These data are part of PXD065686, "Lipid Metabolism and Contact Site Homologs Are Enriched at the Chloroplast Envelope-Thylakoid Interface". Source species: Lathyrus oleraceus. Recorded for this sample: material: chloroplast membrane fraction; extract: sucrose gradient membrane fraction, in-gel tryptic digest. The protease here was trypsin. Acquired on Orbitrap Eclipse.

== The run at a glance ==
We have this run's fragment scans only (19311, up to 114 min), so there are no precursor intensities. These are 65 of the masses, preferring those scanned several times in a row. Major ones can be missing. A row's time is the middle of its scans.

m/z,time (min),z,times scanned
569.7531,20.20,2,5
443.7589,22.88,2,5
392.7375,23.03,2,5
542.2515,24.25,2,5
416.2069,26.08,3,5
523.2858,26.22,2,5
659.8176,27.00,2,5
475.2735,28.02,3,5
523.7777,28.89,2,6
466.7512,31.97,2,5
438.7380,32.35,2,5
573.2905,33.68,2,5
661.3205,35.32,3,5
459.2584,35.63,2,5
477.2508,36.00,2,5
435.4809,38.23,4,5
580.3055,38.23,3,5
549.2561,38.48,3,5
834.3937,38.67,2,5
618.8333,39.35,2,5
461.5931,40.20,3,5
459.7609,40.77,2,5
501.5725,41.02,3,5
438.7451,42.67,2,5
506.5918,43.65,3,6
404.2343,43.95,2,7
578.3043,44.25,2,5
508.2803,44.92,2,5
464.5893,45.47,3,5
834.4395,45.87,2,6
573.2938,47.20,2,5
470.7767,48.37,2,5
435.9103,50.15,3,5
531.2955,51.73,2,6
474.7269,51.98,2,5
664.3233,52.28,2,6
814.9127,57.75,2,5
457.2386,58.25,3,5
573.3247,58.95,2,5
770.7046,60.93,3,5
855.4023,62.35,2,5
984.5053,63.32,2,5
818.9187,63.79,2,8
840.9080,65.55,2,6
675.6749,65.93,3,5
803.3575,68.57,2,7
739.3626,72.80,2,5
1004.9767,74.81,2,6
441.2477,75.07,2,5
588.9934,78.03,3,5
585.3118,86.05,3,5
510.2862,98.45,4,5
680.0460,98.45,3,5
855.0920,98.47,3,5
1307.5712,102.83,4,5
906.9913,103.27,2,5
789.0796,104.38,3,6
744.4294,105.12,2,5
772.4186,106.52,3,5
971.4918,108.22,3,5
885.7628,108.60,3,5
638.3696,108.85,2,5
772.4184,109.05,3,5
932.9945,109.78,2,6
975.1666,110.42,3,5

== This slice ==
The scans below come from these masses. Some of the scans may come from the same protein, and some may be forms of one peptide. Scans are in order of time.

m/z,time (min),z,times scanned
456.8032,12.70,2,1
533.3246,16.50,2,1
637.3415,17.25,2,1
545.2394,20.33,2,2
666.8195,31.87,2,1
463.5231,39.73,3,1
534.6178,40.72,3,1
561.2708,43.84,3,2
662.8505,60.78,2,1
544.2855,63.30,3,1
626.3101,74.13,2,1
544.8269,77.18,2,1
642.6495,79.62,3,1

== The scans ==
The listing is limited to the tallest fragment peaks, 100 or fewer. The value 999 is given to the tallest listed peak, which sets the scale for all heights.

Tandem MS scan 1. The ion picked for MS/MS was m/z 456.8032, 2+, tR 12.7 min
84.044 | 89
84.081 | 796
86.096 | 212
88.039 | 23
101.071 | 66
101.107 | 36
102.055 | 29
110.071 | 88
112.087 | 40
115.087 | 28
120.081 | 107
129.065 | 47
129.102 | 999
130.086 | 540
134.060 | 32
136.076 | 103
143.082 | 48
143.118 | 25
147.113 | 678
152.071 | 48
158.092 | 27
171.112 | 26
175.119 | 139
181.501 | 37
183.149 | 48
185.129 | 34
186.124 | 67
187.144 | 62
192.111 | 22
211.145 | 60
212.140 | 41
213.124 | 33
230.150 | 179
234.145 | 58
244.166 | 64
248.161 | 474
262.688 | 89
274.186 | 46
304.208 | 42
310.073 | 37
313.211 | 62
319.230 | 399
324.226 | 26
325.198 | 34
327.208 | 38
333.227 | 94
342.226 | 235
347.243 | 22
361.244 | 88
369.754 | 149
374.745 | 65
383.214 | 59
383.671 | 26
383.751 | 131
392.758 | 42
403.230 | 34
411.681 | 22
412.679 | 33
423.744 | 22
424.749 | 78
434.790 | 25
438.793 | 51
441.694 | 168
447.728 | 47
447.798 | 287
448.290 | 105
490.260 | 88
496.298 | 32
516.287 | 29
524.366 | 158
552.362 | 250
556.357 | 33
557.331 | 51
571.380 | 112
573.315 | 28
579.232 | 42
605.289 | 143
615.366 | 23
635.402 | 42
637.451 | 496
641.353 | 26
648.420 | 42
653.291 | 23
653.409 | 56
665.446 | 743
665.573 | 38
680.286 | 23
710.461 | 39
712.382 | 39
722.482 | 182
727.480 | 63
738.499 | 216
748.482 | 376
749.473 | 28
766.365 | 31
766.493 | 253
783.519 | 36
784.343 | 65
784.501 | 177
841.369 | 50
Proposed peptide: GKRPLLTK, probability 0.98
From: UDP-N-acetylmuramoyl-L-alanyl-D-glutamate--2,6-diaminopimelate ligase MurE homolog, chloroplastic (KIW84_070875, A0A9D4ZSV2)
Identified fragments: K-NH3 immonium = 84.081; L/I immonium = 86.096; K immonium = 101.107; R-NH3 immonium = 112.087; y1-H2O = 129.102; y1-NH3 = 130.086; y1 = 147.113; int(PL-CO) = 183.149; b2 = 186.124; int(PL) = 211.145; y2-H2O = 230.150; y2 = 248.161; int(PLL) = 324.226; b3-NH3 = 325.198; b6²⁺ = 333.227; b3 = 342.226; y3 = 361.244; b7-H2O²⁺ = 374.745; b7²⁺ = 383.751; precursor-H2O²⁺ = 447.798; precursor-NH3²⁺ = 448.290; a5 = 524.366; b5 = 552.362; y5 = 571.380; a6 = 637.451; b6-NH3 = 648.420; b6 = 665.446; y6-NH3 = 710.461; y6 = 727.480; a7 = 738.499; b7-H2O = 748.482; b7-NH3 = 749.473; b7 = 766.493

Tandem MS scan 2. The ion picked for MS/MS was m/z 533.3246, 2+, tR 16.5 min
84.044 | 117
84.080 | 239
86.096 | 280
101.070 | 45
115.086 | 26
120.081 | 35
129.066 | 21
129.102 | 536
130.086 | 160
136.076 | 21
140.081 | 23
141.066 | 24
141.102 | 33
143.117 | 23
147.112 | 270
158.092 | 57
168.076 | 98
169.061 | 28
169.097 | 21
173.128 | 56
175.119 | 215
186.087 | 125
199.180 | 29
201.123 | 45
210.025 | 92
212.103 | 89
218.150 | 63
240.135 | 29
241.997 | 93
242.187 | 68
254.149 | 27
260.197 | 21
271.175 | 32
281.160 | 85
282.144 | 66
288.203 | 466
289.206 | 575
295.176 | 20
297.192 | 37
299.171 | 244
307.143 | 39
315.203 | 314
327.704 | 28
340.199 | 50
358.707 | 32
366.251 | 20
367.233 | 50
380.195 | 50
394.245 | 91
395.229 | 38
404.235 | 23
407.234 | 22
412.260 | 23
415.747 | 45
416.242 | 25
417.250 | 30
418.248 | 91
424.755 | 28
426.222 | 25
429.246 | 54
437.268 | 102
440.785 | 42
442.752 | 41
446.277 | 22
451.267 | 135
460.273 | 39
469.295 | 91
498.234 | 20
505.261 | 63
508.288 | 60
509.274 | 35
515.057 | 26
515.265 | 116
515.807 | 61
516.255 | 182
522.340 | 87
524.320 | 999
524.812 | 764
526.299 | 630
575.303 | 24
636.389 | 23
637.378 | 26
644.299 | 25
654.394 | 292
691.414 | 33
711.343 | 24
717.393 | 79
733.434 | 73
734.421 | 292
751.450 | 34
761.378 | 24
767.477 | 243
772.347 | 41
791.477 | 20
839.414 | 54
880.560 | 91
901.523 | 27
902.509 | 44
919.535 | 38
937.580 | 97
Proposed peptide: QGLLKPNPAK, probability 0.99
From: UDP-N-acetylmuramoyl-L-alanyl-D-glutamate--2,6-diaminopimelate ligase MurE homolog, chloroplastic (KIW84_070875, A0A9D4ZSV2)
Identified fragments: Q-NH3 immonium = 84.044; K-NH3 immonium = 84.080; L/I immonium = 86.096; a1 = 101.070; y1-H2O = 129.102; y1-NH3 = 130.086; int(PA-CO) = 141.102; y1 = 147.112; a2 = 158.092; b2-H2O = 168.076; b2-NH3 = 169.061; int(PA) = 169.097; b2 = 186.087; y2-NH3 = 201.123; int(PN) = 212.103; y2 = 218.150; int(LK) = 242.187; a3 = 271.175; b3-H2O = 281.160; b3-NH3 = 282.144; y3-H2O = 297.192; b3 = 299.171; y3 = 315.203; y6²⁺ = 327.704; int(KPN) = 340.199; int(PNPA) = 380.195; b4-H2O = 394.245; b4-NH3 = 395.229; b4 = 412.260; b8-H2O²⁺ = 415.747; b8-NH3²⁺ = 416.242; b8²⁺ = 424.755; y4 = 429.246; y8²⁺ = 440.785; b9-H2O²⁺ = 451.267; b9²⁺ = 460.273; y9²⁺ = 469.295; y5-NH3 = 509.274; b5-H2O = 522.340; precursor-H2O²⁺ = 524.320; precursor-NH3²⁺ = 524.812; y5 = 526.299; y6 = 654.394; b7-H2O = 733.434; b7-NH3 = 734.421; b7 = 751.450; y7 = 767.477; y8 = 880.560; b9-H2O = 901.523; b9-NH3 = 902.509; b9 = 919.535; y9 = 937.580

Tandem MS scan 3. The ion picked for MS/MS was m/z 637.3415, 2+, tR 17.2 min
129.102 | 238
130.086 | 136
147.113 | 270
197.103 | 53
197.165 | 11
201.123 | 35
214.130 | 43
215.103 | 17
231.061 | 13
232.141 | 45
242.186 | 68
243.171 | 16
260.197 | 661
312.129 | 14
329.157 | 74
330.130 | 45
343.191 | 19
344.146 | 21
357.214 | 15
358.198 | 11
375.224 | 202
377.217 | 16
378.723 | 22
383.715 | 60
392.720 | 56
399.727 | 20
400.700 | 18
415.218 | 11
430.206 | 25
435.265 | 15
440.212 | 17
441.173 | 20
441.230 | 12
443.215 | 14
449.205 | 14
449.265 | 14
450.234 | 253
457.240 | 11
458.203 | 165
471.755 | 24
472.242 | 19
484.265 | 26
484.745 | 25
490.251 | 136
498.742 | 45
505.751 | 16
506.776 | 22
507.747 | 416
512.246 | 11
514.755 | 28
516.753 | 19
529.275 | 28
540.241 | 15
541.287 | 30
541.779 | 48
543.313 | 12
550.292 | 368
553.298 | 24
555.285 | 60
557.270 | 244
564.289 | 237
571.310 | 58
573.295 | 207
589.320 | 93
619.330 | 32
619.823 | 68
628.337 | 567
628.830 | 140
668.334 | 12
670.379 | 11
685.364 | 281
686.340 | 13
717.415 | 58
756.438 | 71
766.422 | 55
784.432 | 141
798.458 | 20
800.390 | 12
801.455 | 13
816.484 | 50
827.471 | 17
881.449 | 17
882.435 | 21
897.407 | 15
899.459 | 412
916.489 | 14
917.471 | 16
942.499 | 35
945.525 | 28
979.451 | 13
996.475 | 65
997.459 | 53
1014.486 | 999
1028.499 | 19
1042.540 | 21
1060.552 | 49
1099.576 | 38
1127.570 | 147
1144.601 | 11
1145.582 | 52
Proposed peptide: GRDEVKVDDLK, probability 0.99
From: Armadillo-like repeats domain-containing protein (KIW84_063209, A0A9D4W7Y8)
Identified fragments: y1-H2O = 129.102; y1-NH3 = 130.086; y1 = 147.113; b2-NH3 = 197.103; b2 = 214.130; int(VD) = 215.103; int(DD) = 231.061; y2-H2O = 242.186; y2-NH3 = 243.171; y2 = 260.197; b3-NH3 = 312.129; b3 = 329.157; int(VDD) = 330.130; int(DEV) = 344.146; y3-H2O = 357.214; y3-NH3 = 358.198; y3 = 375.224; b7-H2O²⁺ = 383.715; b7²⁺ = 392.720; a4 = 430.206; b4-NH3 = 441.173; b8-H2O²⁺ = 441.230; int(VDDL) = 443.215; b8²⁺ = 450.234; b4 = 458.203; y4-H2O = 472.242; y4 = 490.251; b9-H2O²⁺ = 498.742; b9²⁺ = 507.747; a5 = 529.275; b5-NH3 = 540.241; b10-H2O²⁺ = 555.285; b5 = 557.270; b10²⁺ = 564.289; y5-H2O = 571.310; y5 = 589.320; precursor-H2O²⁺ = 628.337; precursor-NH3²⁺ = 628.830; b6-NH3 = 668.334; b6 = 685.364; y6 = 717.415; a7 = 756.438; b7-H2O = 766.422; b7 = 784.432; y7 = 816.484; b8-H2O = 881.449; b8-NH3 = 882.435; b8 = 899.459; y8 = 945.525; b9-H2O = 996.475; b9-NH3 = 997.459; b9 = 1014.486; y9-H2O = 1042.540; y9 = 1060.552; a10 = 1099.576; b10 = 1127.570

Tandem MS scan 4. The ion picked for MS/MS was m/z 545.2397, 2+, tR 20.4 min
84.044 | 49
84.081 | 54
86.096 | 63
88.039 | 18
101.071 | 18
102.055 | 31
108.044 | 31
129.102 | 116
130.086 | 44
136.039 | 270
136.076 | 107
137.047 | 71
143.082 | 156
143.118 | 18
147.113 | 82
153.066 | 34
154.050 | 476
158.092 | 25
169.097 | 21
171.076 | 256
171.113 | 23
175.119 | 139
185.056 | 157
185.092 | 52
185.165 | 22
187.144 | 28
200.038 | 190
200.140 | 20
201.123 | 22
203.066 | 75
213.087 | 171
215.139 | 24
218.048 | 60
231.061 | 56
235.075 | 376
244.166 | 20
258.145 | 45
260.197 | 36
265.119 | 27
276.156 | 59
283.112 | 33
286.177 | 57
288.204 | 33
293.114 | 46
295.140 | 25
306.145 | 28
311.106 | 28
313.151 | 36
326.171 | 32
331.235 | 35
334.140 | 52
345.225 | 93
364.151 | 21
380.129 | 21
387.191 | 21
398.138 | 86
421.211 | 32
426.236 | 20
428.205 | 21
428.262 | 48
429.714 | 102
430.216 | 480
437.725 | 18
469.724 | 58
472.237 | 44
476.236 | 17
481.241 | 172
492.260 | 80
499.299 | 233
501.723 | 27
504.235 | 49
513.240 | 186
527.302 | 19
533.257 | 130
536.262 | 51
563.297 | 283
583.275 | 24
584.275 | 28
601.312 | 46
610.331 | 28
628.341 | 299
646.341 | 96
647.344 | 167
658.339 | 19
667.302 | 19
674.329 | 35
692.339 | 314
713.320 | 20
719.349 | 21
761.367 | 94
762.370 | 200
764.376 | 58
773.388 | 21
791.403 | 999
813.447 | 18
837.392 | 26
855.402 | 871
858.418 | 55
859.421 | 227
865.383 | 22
Proposed peptide: SM[+15.9949]YEAM[+15.9949]GLR, probability 0.99
From: UDP-N-acetylmuramoyl-L-alanyl-D-glutamate--2,6-diaminopimelate ligase MurE homolog, chloroplastic (KIW84_070875, A0A9D4ZSV2)
Identified fragments: E-H2O immonium = 84.044; L/I immonium = 86.096; E immonium = 102.055; Y immonium = 136.076; y1-NH3 = 158.092; b2-CH4SO = 171.076; y1 = 175.119; b2 = 235.075; y2 = 288.204; b3-CH4SO = 334.140; y3 = 345.225; int(YEA) = 364.151; b3-H2O = 380.129; b3 = 398.138; y7²⁺ = 428.205; y4-CH4SO = 428.262; y8-CH4SO²⁺ = 469.724; y4 = 492.260; y5-CH4SO = 499.299; y8²⁺ = 501.723; precursor-CH4SO²⁺ = 513.240; y5 = 563.297; y6-CH4SO = 628.341; y6-H2O = 674.329; y6 = 692.339; y7-CH4SO = 791.403; y7-H2O = 837.392; y7 = 855.402

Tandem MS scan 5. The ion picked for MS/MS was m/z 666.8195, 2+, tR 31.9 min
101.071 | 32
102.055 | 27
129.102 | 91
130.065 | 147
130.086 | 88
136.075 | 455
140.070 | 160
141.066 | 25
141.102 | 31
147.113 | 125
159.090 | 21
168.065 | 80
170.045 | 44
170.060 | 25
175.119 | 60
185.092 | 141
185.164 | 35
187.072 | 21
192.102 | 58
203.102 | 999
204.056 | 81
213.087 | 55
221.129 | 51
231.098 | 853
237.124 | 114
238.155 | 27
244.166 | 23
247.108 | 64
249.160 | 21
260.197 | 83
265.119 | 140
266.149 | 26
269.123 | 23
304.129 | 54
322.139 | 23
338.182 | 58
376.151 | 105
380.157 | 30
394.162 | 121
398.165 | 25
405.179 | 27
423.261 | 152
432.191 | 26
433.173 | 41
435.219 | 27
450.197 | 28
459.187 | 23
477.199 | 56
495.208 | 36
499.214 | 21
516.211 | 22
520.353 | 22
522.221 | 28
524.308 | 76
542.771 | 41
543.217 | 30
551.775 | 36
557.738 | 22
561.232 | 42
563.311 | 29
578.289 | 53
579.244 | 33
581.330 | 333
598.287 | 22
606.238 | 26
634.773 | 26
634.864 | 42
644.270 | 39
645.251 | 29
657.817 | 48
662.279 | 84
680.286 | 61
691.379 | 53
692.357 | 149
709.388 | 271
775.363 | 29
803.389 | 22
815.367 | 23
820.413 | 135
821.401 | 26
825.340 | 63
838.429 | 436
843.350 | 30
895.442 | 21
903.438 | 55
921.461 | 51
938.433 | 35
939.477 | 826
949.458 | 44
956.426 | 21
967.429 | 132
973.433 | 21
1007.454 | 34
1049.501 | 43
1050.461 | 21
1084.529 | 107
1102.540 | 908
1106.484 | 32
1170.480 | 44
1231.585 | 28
Proposed peptide: TEYTEQGTYIK, probability 0.99
From: Hflx-type G domain-containing protein (KIW84_060161, A0A9D4VZB2)
Identified fragments: Q immonium = 101.071; E immonium = 102.055; y1-H2O = 129.102; y1-NH3 = 130.086; Y immonium = 136.075; y1 = 147.113; a2 = 203.102; b2-H2O = 213.087; b2 = 231.098; int(YT-CO) = 237.124; int(YT-H2O) = 247.108; y2 = 260.197; int(YT) = 265.119; int(GTY-H2O) = 304.129; int(GTY) = 322.139; b3-H2O = 376.151; b3 = 394.162; y3 = 423.261; int(QGTY) = 450.197; b4-H2O = 477.199; b4 = 495.208; int(YTEQ) = 522.221; y4 = 524.308; y9-H2O²⁺ = 542.771; y9²⁺ = 551.775; y5 = 581.330; b5-H2O = 606.238; precursor-H2O²⁺ = 657.817; y6-H2O = 691.379; y6-NH3 = 692.357; y6 = 709.388; y7-H2O = 820.413; y7-NH3 = 821.401; y7 = 838.429; y8-H2O = 921.461; y8 = 939.477; y9-H2O = 1084.529; y9 = 1102.540; y10 = 1231.585

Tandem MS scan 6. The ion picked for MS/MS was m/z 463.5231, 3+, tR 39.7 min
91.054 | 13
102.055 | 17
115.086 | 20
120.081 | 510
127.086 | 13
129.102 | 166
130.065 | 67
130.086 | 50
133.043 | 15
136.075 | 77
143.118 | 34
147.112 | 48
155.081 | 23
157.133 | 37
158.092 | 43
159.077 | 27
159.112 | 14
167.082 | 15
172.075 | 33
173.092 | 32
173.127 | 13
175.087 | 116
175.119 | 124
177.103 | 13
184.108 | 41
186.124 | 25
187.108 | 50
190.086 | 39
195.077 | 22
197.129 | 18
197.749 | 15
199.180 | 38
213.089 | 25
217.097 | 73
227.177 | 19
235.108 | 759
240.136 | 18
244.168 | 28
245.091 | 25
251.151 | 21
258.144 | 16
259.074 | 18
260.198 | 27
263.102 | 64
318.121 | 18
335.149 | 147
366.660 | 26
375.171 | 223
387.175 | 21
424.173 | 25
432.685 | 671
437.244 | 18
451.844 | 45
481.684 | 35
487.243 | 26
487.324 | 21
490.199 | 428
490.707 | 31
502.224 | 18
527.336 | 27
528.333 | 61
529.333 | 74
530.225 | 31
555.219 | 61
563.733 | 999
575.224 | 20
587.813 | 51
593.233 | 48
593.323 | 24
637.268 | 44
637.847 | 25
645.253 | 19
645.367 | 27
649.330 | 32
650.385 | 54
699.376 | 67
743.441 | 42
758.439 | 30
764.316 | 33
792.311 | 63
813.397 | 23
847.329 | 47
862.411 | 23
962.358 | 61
Proposed peptide: DFFDDREEC[+57.0215]R, probability 0.99
From: UDP-N-acetylmuramoyl-L-alanyl-D-glutamate--2,6-diaminopimelate ligase MurE homolog, chloroplastic (KIW84_070875, A0A9D4ZSV2)
Identified fragments: E immonium = 102.055; F immonium = 120.081; C(cam) immonium = 133.043; y1-NH3 = 158.092; y1 = 175.119; a2 = 235.108; b2-H2O = 245.091; b2 = 263.102; y2-NH3 = 318.121; y2 = 335.149; y5-NH3²⁺ = 366.660; y5²⁺ = 375.171; y6-NH3²⁺ = 424.173; y6²⁺ = 432.685; y7-NH3²⁺ = 481.684; y7²⁺ = 490.199; y8-NH3²⁺ = 555.219; y8²⁺ = 563.733; y4-H2O = 575.224; y4 = 593.233; y9²⁺ = 637.268; y6-NH3 = 847.329; y7-NH3 = 962.358

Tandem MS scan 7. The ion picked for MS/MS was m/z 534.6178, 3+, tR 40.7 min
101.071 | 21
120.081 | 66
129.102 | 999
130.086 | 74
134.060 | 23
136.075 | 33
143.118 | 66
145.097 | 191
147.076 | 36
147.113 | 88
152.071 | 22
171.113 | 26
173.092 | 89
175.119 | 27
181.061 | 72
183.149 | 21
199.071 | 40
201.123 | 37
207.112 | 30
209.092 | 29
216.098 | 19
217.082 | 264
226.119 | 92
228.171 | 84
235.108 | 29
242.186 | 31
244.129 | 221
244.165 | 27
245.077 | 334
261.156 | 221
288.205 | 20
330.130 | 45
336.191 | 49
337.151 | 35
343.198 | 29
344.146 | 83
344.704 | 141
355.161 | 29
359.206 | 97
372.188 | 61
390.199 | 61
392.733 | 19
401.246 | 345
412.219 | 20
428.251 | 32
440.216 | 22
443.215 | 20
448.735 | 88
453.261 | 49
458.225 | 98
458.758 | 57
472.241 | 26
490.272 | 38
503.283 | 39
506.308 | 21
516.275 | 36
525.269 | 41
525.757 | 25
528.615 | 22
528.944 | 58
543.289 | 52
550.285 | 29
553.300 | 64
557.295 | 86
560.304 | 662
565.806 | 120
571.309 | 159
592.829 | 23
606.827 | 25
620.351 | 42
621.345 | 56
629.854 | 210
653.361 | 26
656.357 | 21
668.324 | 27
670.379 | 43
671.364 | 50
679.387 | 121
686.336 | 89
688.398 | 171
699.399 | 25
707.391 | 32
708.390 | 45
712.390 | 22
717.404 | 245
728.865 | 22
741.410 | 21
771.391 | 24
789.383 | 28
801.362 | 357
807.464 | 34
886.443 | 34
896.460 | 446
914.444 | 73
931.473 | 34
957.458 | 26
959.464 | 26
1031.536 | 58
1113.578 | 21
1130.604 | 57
Proposed peptide: DEVKVDDLKGIENK, probability 0.99
From: Armadillo-like repeats domain-containing protein (KIW84_063209, A0A9D4W7Y8)
Identified fragments: y1-H2O = 129.102; y1-NH3 = 130.086; int(GI-CO) = 143.118; y1 = 147.113; int(GI) = 171.113; a2 = 217.082; int(VK) = 228.171; int(LK) = 242.186; y2-NH3 = 244.129; b2 = 245.077; y2 = 261.156; int(VDD) = 330.130; y6-NH3²⁺ = 336.191; int(KVD) = 343.198; b3 = 344.146; y6²⁺ = 344.704; y3-H2O = 372.188; y3 = 390.199; y7-NH3²⁺ = 392.733; y7²⁺ = 401.246; int(KGIE) = 428.251; int(VDDL) = 443.215; y12³⁺ = 453.261; int(KVDD) = 458.225; y8²⁺ = 458.758; b4 = 472.241; y4 = 503.283; y9²⁺ = 516.275; precursor-H2O³⁺ = 528.615; precursor-NH3³⁺ = 528.944; b10²⁺ = 550.285; b5-H2O = 553.300; y10-NH3²⁺ = 557.295; y5 = 560.304; y10²⁺ = 565.806; b5 = 571.309; b11²⁺ = 606.827; y11-NH3²⁺ = 621.345; y11²⁺ = 629.854; b6-H2O = 668.324; y12²⁺ = 679.387; b6 = 686.336; y6 = 688.398; b7 = 801.362; b8 = 914.444; y9 = 1031.536; y10-NH3 = 1113.578; y10 = 1130.604

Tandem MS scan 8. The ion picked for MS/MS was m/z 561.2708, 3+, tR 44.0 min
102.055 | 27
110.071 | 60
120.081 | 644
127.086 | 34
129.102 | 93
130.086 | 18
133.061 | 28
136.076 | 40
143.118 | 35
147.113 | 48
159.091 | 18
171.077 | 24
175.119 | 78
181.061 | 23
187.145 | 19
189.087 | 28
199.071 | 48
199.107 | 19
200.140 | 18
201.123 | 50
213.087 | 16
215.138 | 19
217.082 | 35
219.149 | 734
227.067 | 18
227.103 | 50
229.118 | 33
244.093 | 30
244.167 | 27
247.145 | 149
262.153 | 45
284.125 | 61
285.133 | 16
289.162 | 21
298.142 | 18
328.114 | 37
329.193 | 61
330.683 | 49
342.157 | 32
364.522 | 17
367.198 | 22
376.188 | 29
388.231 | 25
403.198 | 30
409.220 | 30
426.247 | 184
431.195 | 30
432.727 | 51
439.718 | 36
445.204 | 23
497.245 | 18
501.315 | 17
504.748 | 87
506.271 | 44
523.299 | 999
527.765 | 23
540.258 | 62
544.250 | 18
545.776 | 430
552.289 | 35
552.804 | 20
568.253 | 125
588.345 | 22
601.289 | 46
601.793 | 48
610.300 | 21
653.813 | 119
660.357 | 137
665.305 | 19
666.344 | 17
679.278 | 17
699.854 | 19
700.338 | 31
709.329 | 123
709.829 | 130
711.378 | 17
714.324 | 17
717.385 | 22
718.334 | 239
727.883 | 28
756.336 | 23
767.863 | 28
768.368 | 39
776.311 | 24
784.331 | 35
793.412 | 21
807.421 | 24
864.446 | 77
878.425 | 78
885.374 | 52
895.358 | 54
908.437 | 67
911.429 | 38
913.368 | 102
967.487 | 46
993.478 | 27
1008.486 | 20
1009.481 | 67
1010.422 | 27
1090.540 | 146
Proposed peptide: FVESEPEGFHPPPGR, probability 0.99
From: Phosphotransferase (KIW84_070475, A0A9D4VGX1)
Identified fragments: E immonium = 102.055; H immonium = 110.071; F immonium = 120.081; y1 = 175.119; int(ES-CO) = 189.087; int(ES-H2O) = 199.071; int(EP-CO) = 199.107; int(VE-CO) = 201.123; int(ES) = 217.082; a2 = 219.149; int(EP) = 227.103; int(VE) = 229.118; b2 = 247.145; y5²⁺ = 262.153; int(PEG) = 284.125; int(FH) = 285.133; y3 = 329.193; y6²⁺ = 330.683; int(GFH) = 342.157; b3 = 376.188; y4-NH3 = 409.220; y4 = 426.247; int(PEGF) = 431.195; y8²⁺ = 432.727; b4-H2O = 445.204; y9²⁺ = 497.245; y5-NH3 = 506.271; y5 = 523.299; y10²⁺ = 545.776; int(PEGFH) = 568.253; y11-H2O²⁺ = 601.289; y11-H2O²⁺+i = 601.793; y11²⁺ = 610.300; y12²⁺ = 653.813; y6 = 660.357; int(PEGFHP) = 665.305; y13-H2O²⁺ = 709.329; y13-H2O²⁺+i = 709.829; y13²⁺ = 718.334; y14²⁺ = 767.863; y14²⁺+i = 768.368; y7 = 807.421; y8 = 864.446; y10 = 1090.540

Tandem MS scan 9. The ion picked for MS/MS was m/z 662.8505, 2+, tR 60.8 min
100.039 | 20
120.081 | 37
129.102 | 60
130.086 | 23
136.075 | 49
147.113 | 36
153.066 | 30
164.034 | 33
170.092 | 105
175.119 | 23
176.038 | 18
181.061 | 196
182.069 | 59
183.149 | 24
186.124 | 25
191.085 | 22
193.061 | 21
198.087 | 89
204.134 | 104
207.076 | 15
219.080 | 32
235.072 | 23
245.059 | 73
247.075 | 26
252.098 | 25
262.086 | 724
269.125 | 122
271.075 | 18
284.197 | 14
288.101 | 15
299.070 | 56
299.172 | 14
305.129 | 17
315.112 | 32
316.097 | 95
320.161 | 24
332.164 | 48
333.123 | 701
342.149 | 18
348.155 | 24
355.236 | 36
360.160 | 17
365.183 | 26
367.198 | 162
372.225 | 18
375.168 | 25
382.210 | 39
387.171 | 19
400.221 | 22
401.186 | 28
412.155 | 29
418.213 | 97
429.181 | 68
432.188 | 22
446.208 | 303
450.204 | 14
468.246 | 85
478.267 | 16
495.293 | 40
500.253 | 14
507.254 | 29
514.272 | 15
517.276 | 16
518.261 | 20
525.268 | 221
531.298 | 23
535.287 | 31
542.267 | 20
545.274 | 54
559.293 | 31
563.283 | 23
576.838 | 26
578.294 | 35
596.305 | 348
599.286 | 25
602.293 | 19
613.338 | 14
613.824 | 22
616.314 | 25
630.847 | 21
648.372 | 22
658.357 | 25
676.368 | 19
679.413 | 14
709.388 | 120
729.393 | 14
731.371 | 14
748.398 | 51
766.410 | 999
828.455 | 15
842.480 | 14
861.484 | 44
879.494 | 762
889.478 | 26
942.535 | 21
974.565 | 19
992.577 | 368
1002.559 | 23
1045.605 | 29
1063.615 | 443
Proposed peptide: NM[+15.9949]ALIGIAGTYGK, probability 0.99
From: UDP-N-acetylmuramoyl-L-alanyl-D-glutamate--2,6-diaminopimelate ligase MurE homolog, chloroplastic (KIW84_070875, A0A9D4ZSV2)
Identified fragments: y1-H2O = 129.102; y1-NH3 = 130.086; Y immonium = 136.075; y1 = 147.113; y2-H2O = 186.124; int(M[+15.9949]A-CO) = 191.085; b2-CH4SO = 198.087; y2 = 204.134; int(M[+15.9949]A) = 219.080; b2-NH3 = 245.059; b2 = 262.086; b3-CH4SO = 269.125; int(LIG) = 284.197; int(GIAG) = 299.172; a3 = 305.129; b3-H2O = 315.112; b3-NH3 = 316.097; int(M[+15.9949]AL) = 332.164; b3 = 333.123; int(ALIG) = 355.236; y3 = 367.198; b4-CH4SO = 382.210; a4 = 418.213; b4-NH3 = 429.181; b4 = 446.208; y4 = 468.246; b5-CH4SO = 495.293; y5-H2O = 507.254; y5 = 525.268; a5 = 531.298; b5-NH3 = 542.267; b5 = 559.293; y6-H2O = 578.294; y6 = 596.305; b6-NH3 = 599.286; b6 = 616.314; y7 = 709.388; b7 = 729.393; y8-H2O = 748.398; y8 = 766.410; y9-H2O = 861.484; y9 = 879.494; y10-H2O = 974.565; y10 = 992.577; y11-H2O = 1045.605; y11 = 1063.615

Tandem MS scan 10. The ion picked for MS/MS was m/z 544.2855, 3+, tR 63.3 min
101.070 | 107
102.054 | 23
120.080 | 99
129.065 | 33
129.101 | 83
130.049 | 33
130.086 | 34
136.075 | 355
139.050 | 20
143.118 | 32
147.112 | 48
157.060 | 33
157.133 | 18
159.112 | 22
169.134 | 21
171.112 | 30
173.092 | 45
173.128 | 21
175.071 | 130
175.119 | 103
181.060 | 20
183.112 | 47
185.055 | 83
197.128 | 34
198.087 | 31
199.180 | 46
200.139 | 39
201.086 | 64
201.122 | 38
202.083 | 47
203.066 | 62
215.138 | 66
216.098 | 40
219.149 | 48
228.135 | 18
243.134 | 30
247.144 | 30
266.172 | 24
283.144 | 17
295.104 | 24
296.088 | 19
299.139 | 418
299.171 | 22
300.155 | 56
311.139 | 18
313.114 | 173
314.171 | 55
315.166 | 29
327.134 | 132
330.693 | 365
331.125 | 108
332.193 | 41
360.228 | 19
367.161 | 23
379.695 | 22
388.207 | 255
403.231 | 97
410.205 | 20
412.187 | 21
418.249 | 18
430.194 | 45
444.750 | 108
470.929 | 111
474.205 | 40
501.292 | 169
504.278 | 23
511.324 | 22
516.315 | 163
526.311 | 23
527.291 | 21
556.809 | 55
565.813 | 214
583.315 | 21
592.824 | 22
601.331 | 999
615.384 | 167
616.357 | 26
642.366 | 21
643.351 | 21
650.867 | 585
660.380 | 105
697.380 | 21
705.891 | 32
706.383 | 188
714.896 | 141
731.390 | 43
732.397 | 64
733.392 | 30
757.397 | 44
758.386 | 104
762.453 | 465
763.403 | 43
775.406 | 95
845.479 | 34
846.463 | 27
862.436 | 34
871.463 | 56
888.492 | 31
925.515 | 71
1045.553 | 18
Proposed peptide: DSQVAEILN[+0.9840]EISRR, probability 0.99
From: Armadillo-like repeats domain-containing protein (KIW84_063209, A0A9D4W7Y8)
Identified fragments: Q immonium = 101.070; E immonium = 102.054; int(VA-CO) = 143.118; int(VA) = 171.112; int(AE-CO) = 173.092; int(IS-CO) = 173.128; a2 = 175.071; y1 = 175.119; int(IS-H2O) = 183.112; b2-H2O = 185.055; int(SQ-H2O) = 198.087; int(QV-CO) = 200.139; int(AE) = 201.086; int(IS) = 201.122; b2 = 203.066; int(EI-CO) = 215.138; int(SQ) = 216.098; int(QV) = 228.135; int(EI) = 243.134; y4²⁺ = 266.172; int(QVA) = 299.171; int(VAE) = 300.155; b3-H2O = 313.114; int(AEI) = 314.171; int(SQV) = 315.166; y5²⁺ = 330.693; b3 = 331.125; y6-NH3²⁺ = 379.695; y6²⁺ = 388.207; b4-H2O = 412.187; y3 = 418.249; b4 = 430.194; y7²⁺ = 444.750; y8²⁺ = 501.292; y9-H2O²⁺ = 556.809; y9²⁺ = 565.813; y10-NH3²⁺ = 592.824; y10²⁺ = 601.331; y5-H2O = 642.366; y5-NH3 = 643.351; y11²⁺ = 650.867; y5 = 660.380; y12-H2O²⁺ = 705.891; y12-NH3²⁺ = 706.383; y12²⁺ = 714.896; y6-H2O = 757.397; y6-NH3 = 758.386; y6 = 775.406; y7-NH3 = 871.463; y7 = 888.492

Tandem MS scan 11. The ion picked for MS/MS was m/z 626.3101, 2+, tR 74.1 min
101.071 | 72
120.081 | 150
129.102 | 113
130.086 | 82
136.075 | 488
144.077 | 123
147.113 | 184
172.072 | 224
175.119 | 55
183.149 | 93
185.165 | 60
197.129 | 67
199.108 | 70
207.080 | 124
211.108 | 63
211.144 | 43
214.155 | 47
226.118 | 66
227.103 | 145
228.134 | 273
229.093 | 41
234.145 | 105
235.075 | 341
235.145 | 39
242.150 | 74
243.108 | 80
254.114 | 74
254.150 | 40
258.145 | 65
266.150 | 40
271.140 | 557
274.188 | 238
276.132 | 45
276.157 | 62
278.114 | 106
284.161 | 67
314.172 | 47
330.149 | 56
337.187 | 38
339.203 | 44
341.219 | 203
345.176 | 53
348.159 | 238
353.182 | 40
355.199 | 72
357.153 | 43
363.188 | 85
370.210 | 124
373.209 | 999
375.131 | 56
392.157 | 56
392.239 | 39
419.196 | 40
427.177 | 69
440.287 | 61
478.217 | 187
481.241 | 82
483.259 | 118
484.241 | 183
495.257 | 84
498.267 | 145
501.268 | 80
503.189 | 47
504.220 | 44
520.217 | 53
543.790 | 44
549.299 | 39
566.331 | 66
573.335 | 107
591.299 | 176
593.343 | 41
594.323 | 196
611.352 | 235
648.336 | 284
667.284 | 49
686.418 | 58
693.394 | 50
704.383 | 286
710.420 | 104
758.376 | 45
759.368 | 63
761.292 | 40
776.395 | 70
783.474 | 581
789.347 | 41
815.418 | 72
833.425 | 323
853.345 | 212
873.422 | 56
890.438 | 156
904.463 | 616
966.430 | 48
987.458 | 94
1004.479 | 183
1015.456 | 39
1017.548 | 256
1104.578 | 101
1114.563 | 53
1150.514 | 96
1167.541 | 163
Proposed peptide: M[+15.9949]SLAELLDESK, probability 0.99
From: UDP-N-acetylmuramoyl-L-alanyl-D-glutamate--2,6-diaminopimelate ligase MurE homolog, chloroplastic (KIW84_070875, A0A9D4ZSV2)
Identified fragments: y1-H2O = 129.102; y1-NH3 = 130.086; y1 = 147.113; a2 = 207.080; y2 = 234.145; b2 = 235.075; b3-CH4SO = 284.161; int(LAE) = 314.172; b3-H2O = 330.149; y3-H2O = 345.176; b3 = 348.159; b4-CH4SO = 355.199; y3 = 363.188; b4 = 419.196; y4 = 478.217; b5-CH4SO = 484.241; y10-H2O²⁺ = 543.790; y5 = 591.299; y6 = 704.383; y7-H2O = 815.418; y7 = 833.425; y8 = 904.463; y9 = 1017.548; y10 = 1104.578
Apparently also in the isolation window: NGVVQLVYNNQFQPEK (3+, m/z 626.32): b2 = 172.072; b3 = 271.140; y2 = 276.157; b4 = 370.210; y3 = 373.209; b5 = 498.267; y4 = 501.268; b6 = 611.352; y5 = 648.336; b7 = 710.420; y6 = 776.395; y7 = 890.438; y8 = 1004.479; y9 = 1167.541

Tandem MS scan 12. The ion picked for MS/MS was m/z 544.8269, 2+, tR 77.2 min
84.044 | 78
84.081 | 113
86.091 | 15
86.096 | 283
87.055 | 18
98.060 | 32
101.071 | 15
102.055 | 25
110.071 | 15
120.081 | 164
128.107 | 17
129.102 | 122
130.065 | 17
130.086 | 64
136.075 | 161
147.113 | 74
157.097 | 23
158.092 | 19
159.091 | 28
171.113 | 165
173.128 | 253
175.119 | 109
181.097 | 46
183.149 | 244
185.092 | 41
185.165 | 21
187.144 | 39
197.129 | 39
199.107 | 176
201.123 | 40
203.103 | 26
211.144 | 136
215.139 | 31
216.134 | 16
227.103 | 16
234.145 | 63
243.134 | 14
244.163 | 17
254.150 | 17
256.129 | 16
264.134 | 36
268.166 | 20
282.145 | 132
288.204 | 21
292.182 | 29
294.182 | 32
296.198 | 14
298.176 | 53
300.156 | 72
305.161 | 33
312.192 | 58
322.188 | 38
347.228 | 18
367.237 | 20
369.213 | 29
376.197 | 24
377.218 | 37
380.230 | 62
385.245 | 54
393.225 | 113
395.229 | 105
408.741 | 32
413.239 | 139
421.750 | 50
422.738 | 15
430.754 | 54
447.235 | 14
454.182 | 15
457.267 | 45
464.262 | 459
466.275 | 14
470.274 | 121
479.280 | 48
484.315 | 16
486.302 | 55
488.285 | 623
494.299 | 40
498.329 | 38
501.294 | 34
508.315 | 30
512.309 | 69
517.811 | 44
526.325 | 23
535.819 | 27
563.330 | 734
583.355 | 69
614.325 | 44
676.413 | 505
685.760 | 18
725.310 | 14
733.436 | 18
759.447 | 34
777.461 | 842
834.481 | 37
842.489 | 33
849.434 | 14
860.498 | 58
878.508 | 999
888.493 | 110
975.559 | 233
Proposed peptide: LPTTLVAAFR, probability 0.99
From: Hflx-type G domain-containing protein (KIW84_060161, A0A9D4VZB2)
Identified fragments: L/I immonium = 86.096; F immonium = 120.081; y1-NH3 = 158.092; int(VA) = 171.113; y1 = 175.119; int(PT-H2O) = 181.097; a2 = 183.149; int(TT-H2O) = 185.092; int(TL-CO) = 187.144; int(TL-H2O) = 197.129; int(PT) = 199.107; int(TT) = 203.103; b2 = 211.144; int(TL) = 215.139; int(PTT-H2O) = 282.145; b3-H2O = 294.182; int(PTT) = 300.156; y2-NH3 = 305.161; b3 = 312.192; y2 = 322.188; y3-NH3 = 376.197; y7-H2O²⁺ = 380.230; a4 = 385.245; y3 = 393.225; b4-H2O = 395.229; b4 = 413.239; y8-H2O²⁺ = 430.754; y4-NH3 = 447.235; y4 = 464.262; y9-H2O²⁺ = 479.280; y9²⁺ = 488.285; a5 = 498.329; b5-H2O = 508.315; int(PTTLV) = 512.309; b5 = 526.325; precursor-H2O²⁺ = 535.819; y5 = 563.330; y6 = 676.413; y7-H2O = 759.447; y7 = 777.461; y8-H2O = 860.498; y8 = 878.508; y9 = 975.559

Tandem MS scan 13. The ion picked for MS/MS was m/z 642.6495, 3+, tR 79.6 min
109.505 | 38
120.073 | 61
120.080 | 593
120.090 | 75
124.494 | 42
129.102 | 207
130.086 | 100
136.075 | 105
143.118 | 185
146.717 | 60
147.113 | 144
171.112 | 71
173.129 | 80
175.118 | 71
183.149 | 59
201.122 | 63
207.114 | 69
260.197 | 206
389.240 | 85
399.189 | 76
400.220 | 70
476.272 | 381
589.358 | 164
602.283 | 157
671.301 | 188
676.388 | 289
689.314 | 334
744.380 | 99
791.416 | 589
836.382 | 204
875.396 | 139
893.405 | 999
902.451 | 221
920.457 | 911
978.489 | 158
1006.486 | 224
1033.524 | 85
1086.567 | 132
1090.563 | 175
Proposed peptide: KGDVSDSFGIEDSLSELK, probability 0.99
From: Hflx-type G domain-containing protein (KIW84_060161, A0A9D4VZB2)
Identified fragments: F immonium = 120.080; y1-H2O = 129.102; y1-NH3 = 130.086; int(GI-CO) = 143.118; y1 = 147.113; int(GI) = 171.112; int(SL-CO) = 173.129; int(SL) = 201.122; y2 = 260.197; y3 = 389.240; b4 = 400.220; y4 = 476.272; y5 = 589.358; b6 = 602.283; b7-H2O = 671.301; y6 = 676.388; b7 = 689.314; y7 = 791.416; b8 = 836.382; b9-H2O = 875.396; b9 = 893.405; y8-H2O = 902.451; y8 = 920.457; a10 = 978.489; b10 = 1006.486; y10 = 1090.563

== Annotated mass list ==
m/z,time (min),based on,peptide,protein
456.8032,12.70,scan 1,GKRPLLTK,"UDP-N-acetylmuramoyl-L-alanyl-D-glutamate--2,6-diaminopimelate ligase MurE homolog, chloroplastic (A0A9D4ZSV2)"
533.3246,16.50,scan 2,QGLLKPNPAK,"UDP-N-acetylmuramoyl-L-alanyl-D-glutamate--2,6-diaminopimelate ligase MurE homolog, chloroplastic (A0A9D4ZSV2)"
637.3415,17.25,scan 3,GRDEVKVDDLK,Armadillo-like repeats domain-containing protein (A0A9D4W7Y8)
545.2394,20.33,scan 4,SM[+15.9949]YEAM[+15.9949]GLR,"UDP-N-acetylmuramoyl-L-alanyl-D-glutamate--2,6-diaminopimelate ligase MurE homolog, chloroplastic (A0A9D4ZSV2)"
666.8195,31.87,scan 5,TEYTEQGTYIK,Hflx-type G domain-containing protein (A0A9D4VZB2)
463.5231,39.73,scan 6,DFFDDREEC[+57.0215]R,"UDP-N-acetylmuramoyl-L-alanyl-D-glutamate--2,6-diaminopimelate ligase MurE homolog, chloroplastic (A0A9D4ZSV2)"
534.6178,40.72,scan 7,DEVKVDDLKGIENK,Armadillo-like repeats domain-containing protein (A0A9D4W7Y8)
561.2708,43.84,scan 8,FVESEPEGFHPPPGR,Phosphotransferase (A0A9D4VGX1)
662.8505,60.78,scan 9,NM[+15.9949]ALIGIAGTYGK,"UDP-N-acetylmuramoyl-L-alanyl-D-glutamate--2,6-diaminopimelate ligase MurE homolog, chloroplastic (A0A9D4ZSV2)"
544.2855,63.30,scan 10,DSQVAEILN[+0.9840]EISRR,Armadillo-like repeats domain-containing protein (A0A9D4W7Y8)
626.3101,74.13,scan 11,M[+15.9949]SLAELLDESK,"UDP-N-acetylmuramoyl-L-alanyl-D-glutamate--2,6-diaminopimelate ligase MurE homolog, chloroplastic (A0A9D4ZSV2)"
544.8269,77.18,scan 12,LPTTLVAAFR,Hflx-type G domain-containing protein (A0A9D4VZB2)
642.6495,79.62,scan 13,KGDVSDSFGIEDSLSELK,Hflx-type G domain-containing protein (A0A9D4VZB2)

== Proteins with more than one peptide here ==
- Scans 1, 2, 4, 6, 9 and 11: 6 peptides of UDP-N-acetylmuramoyl-L-alanyl-D-glutamate--2,6-diaminopimelate ligase MurE homolog, chloroplastic (KIW84_070875, A0A9D4ZSV2). These scans cover residues 144-153, 228-238, 334-346, 355-363, 615-622 and 720-729 of its 756 residues.
- Scans 3, 7 and 10: 3 peptides of Armadillo-like repeats domain-containing protein (KIW84_063209, A0A9D4W7Y8). These scans cover residues 166-181 and 222-235 of its 330 residues.
- Scans 5, 12 and 13: 3 peptides of Hflx-type G domain-containing protein (KIW84_060161, A0A9D4VZB2). These scans cover residues 134-151, 380-389 and 512-522 of its 544 residues.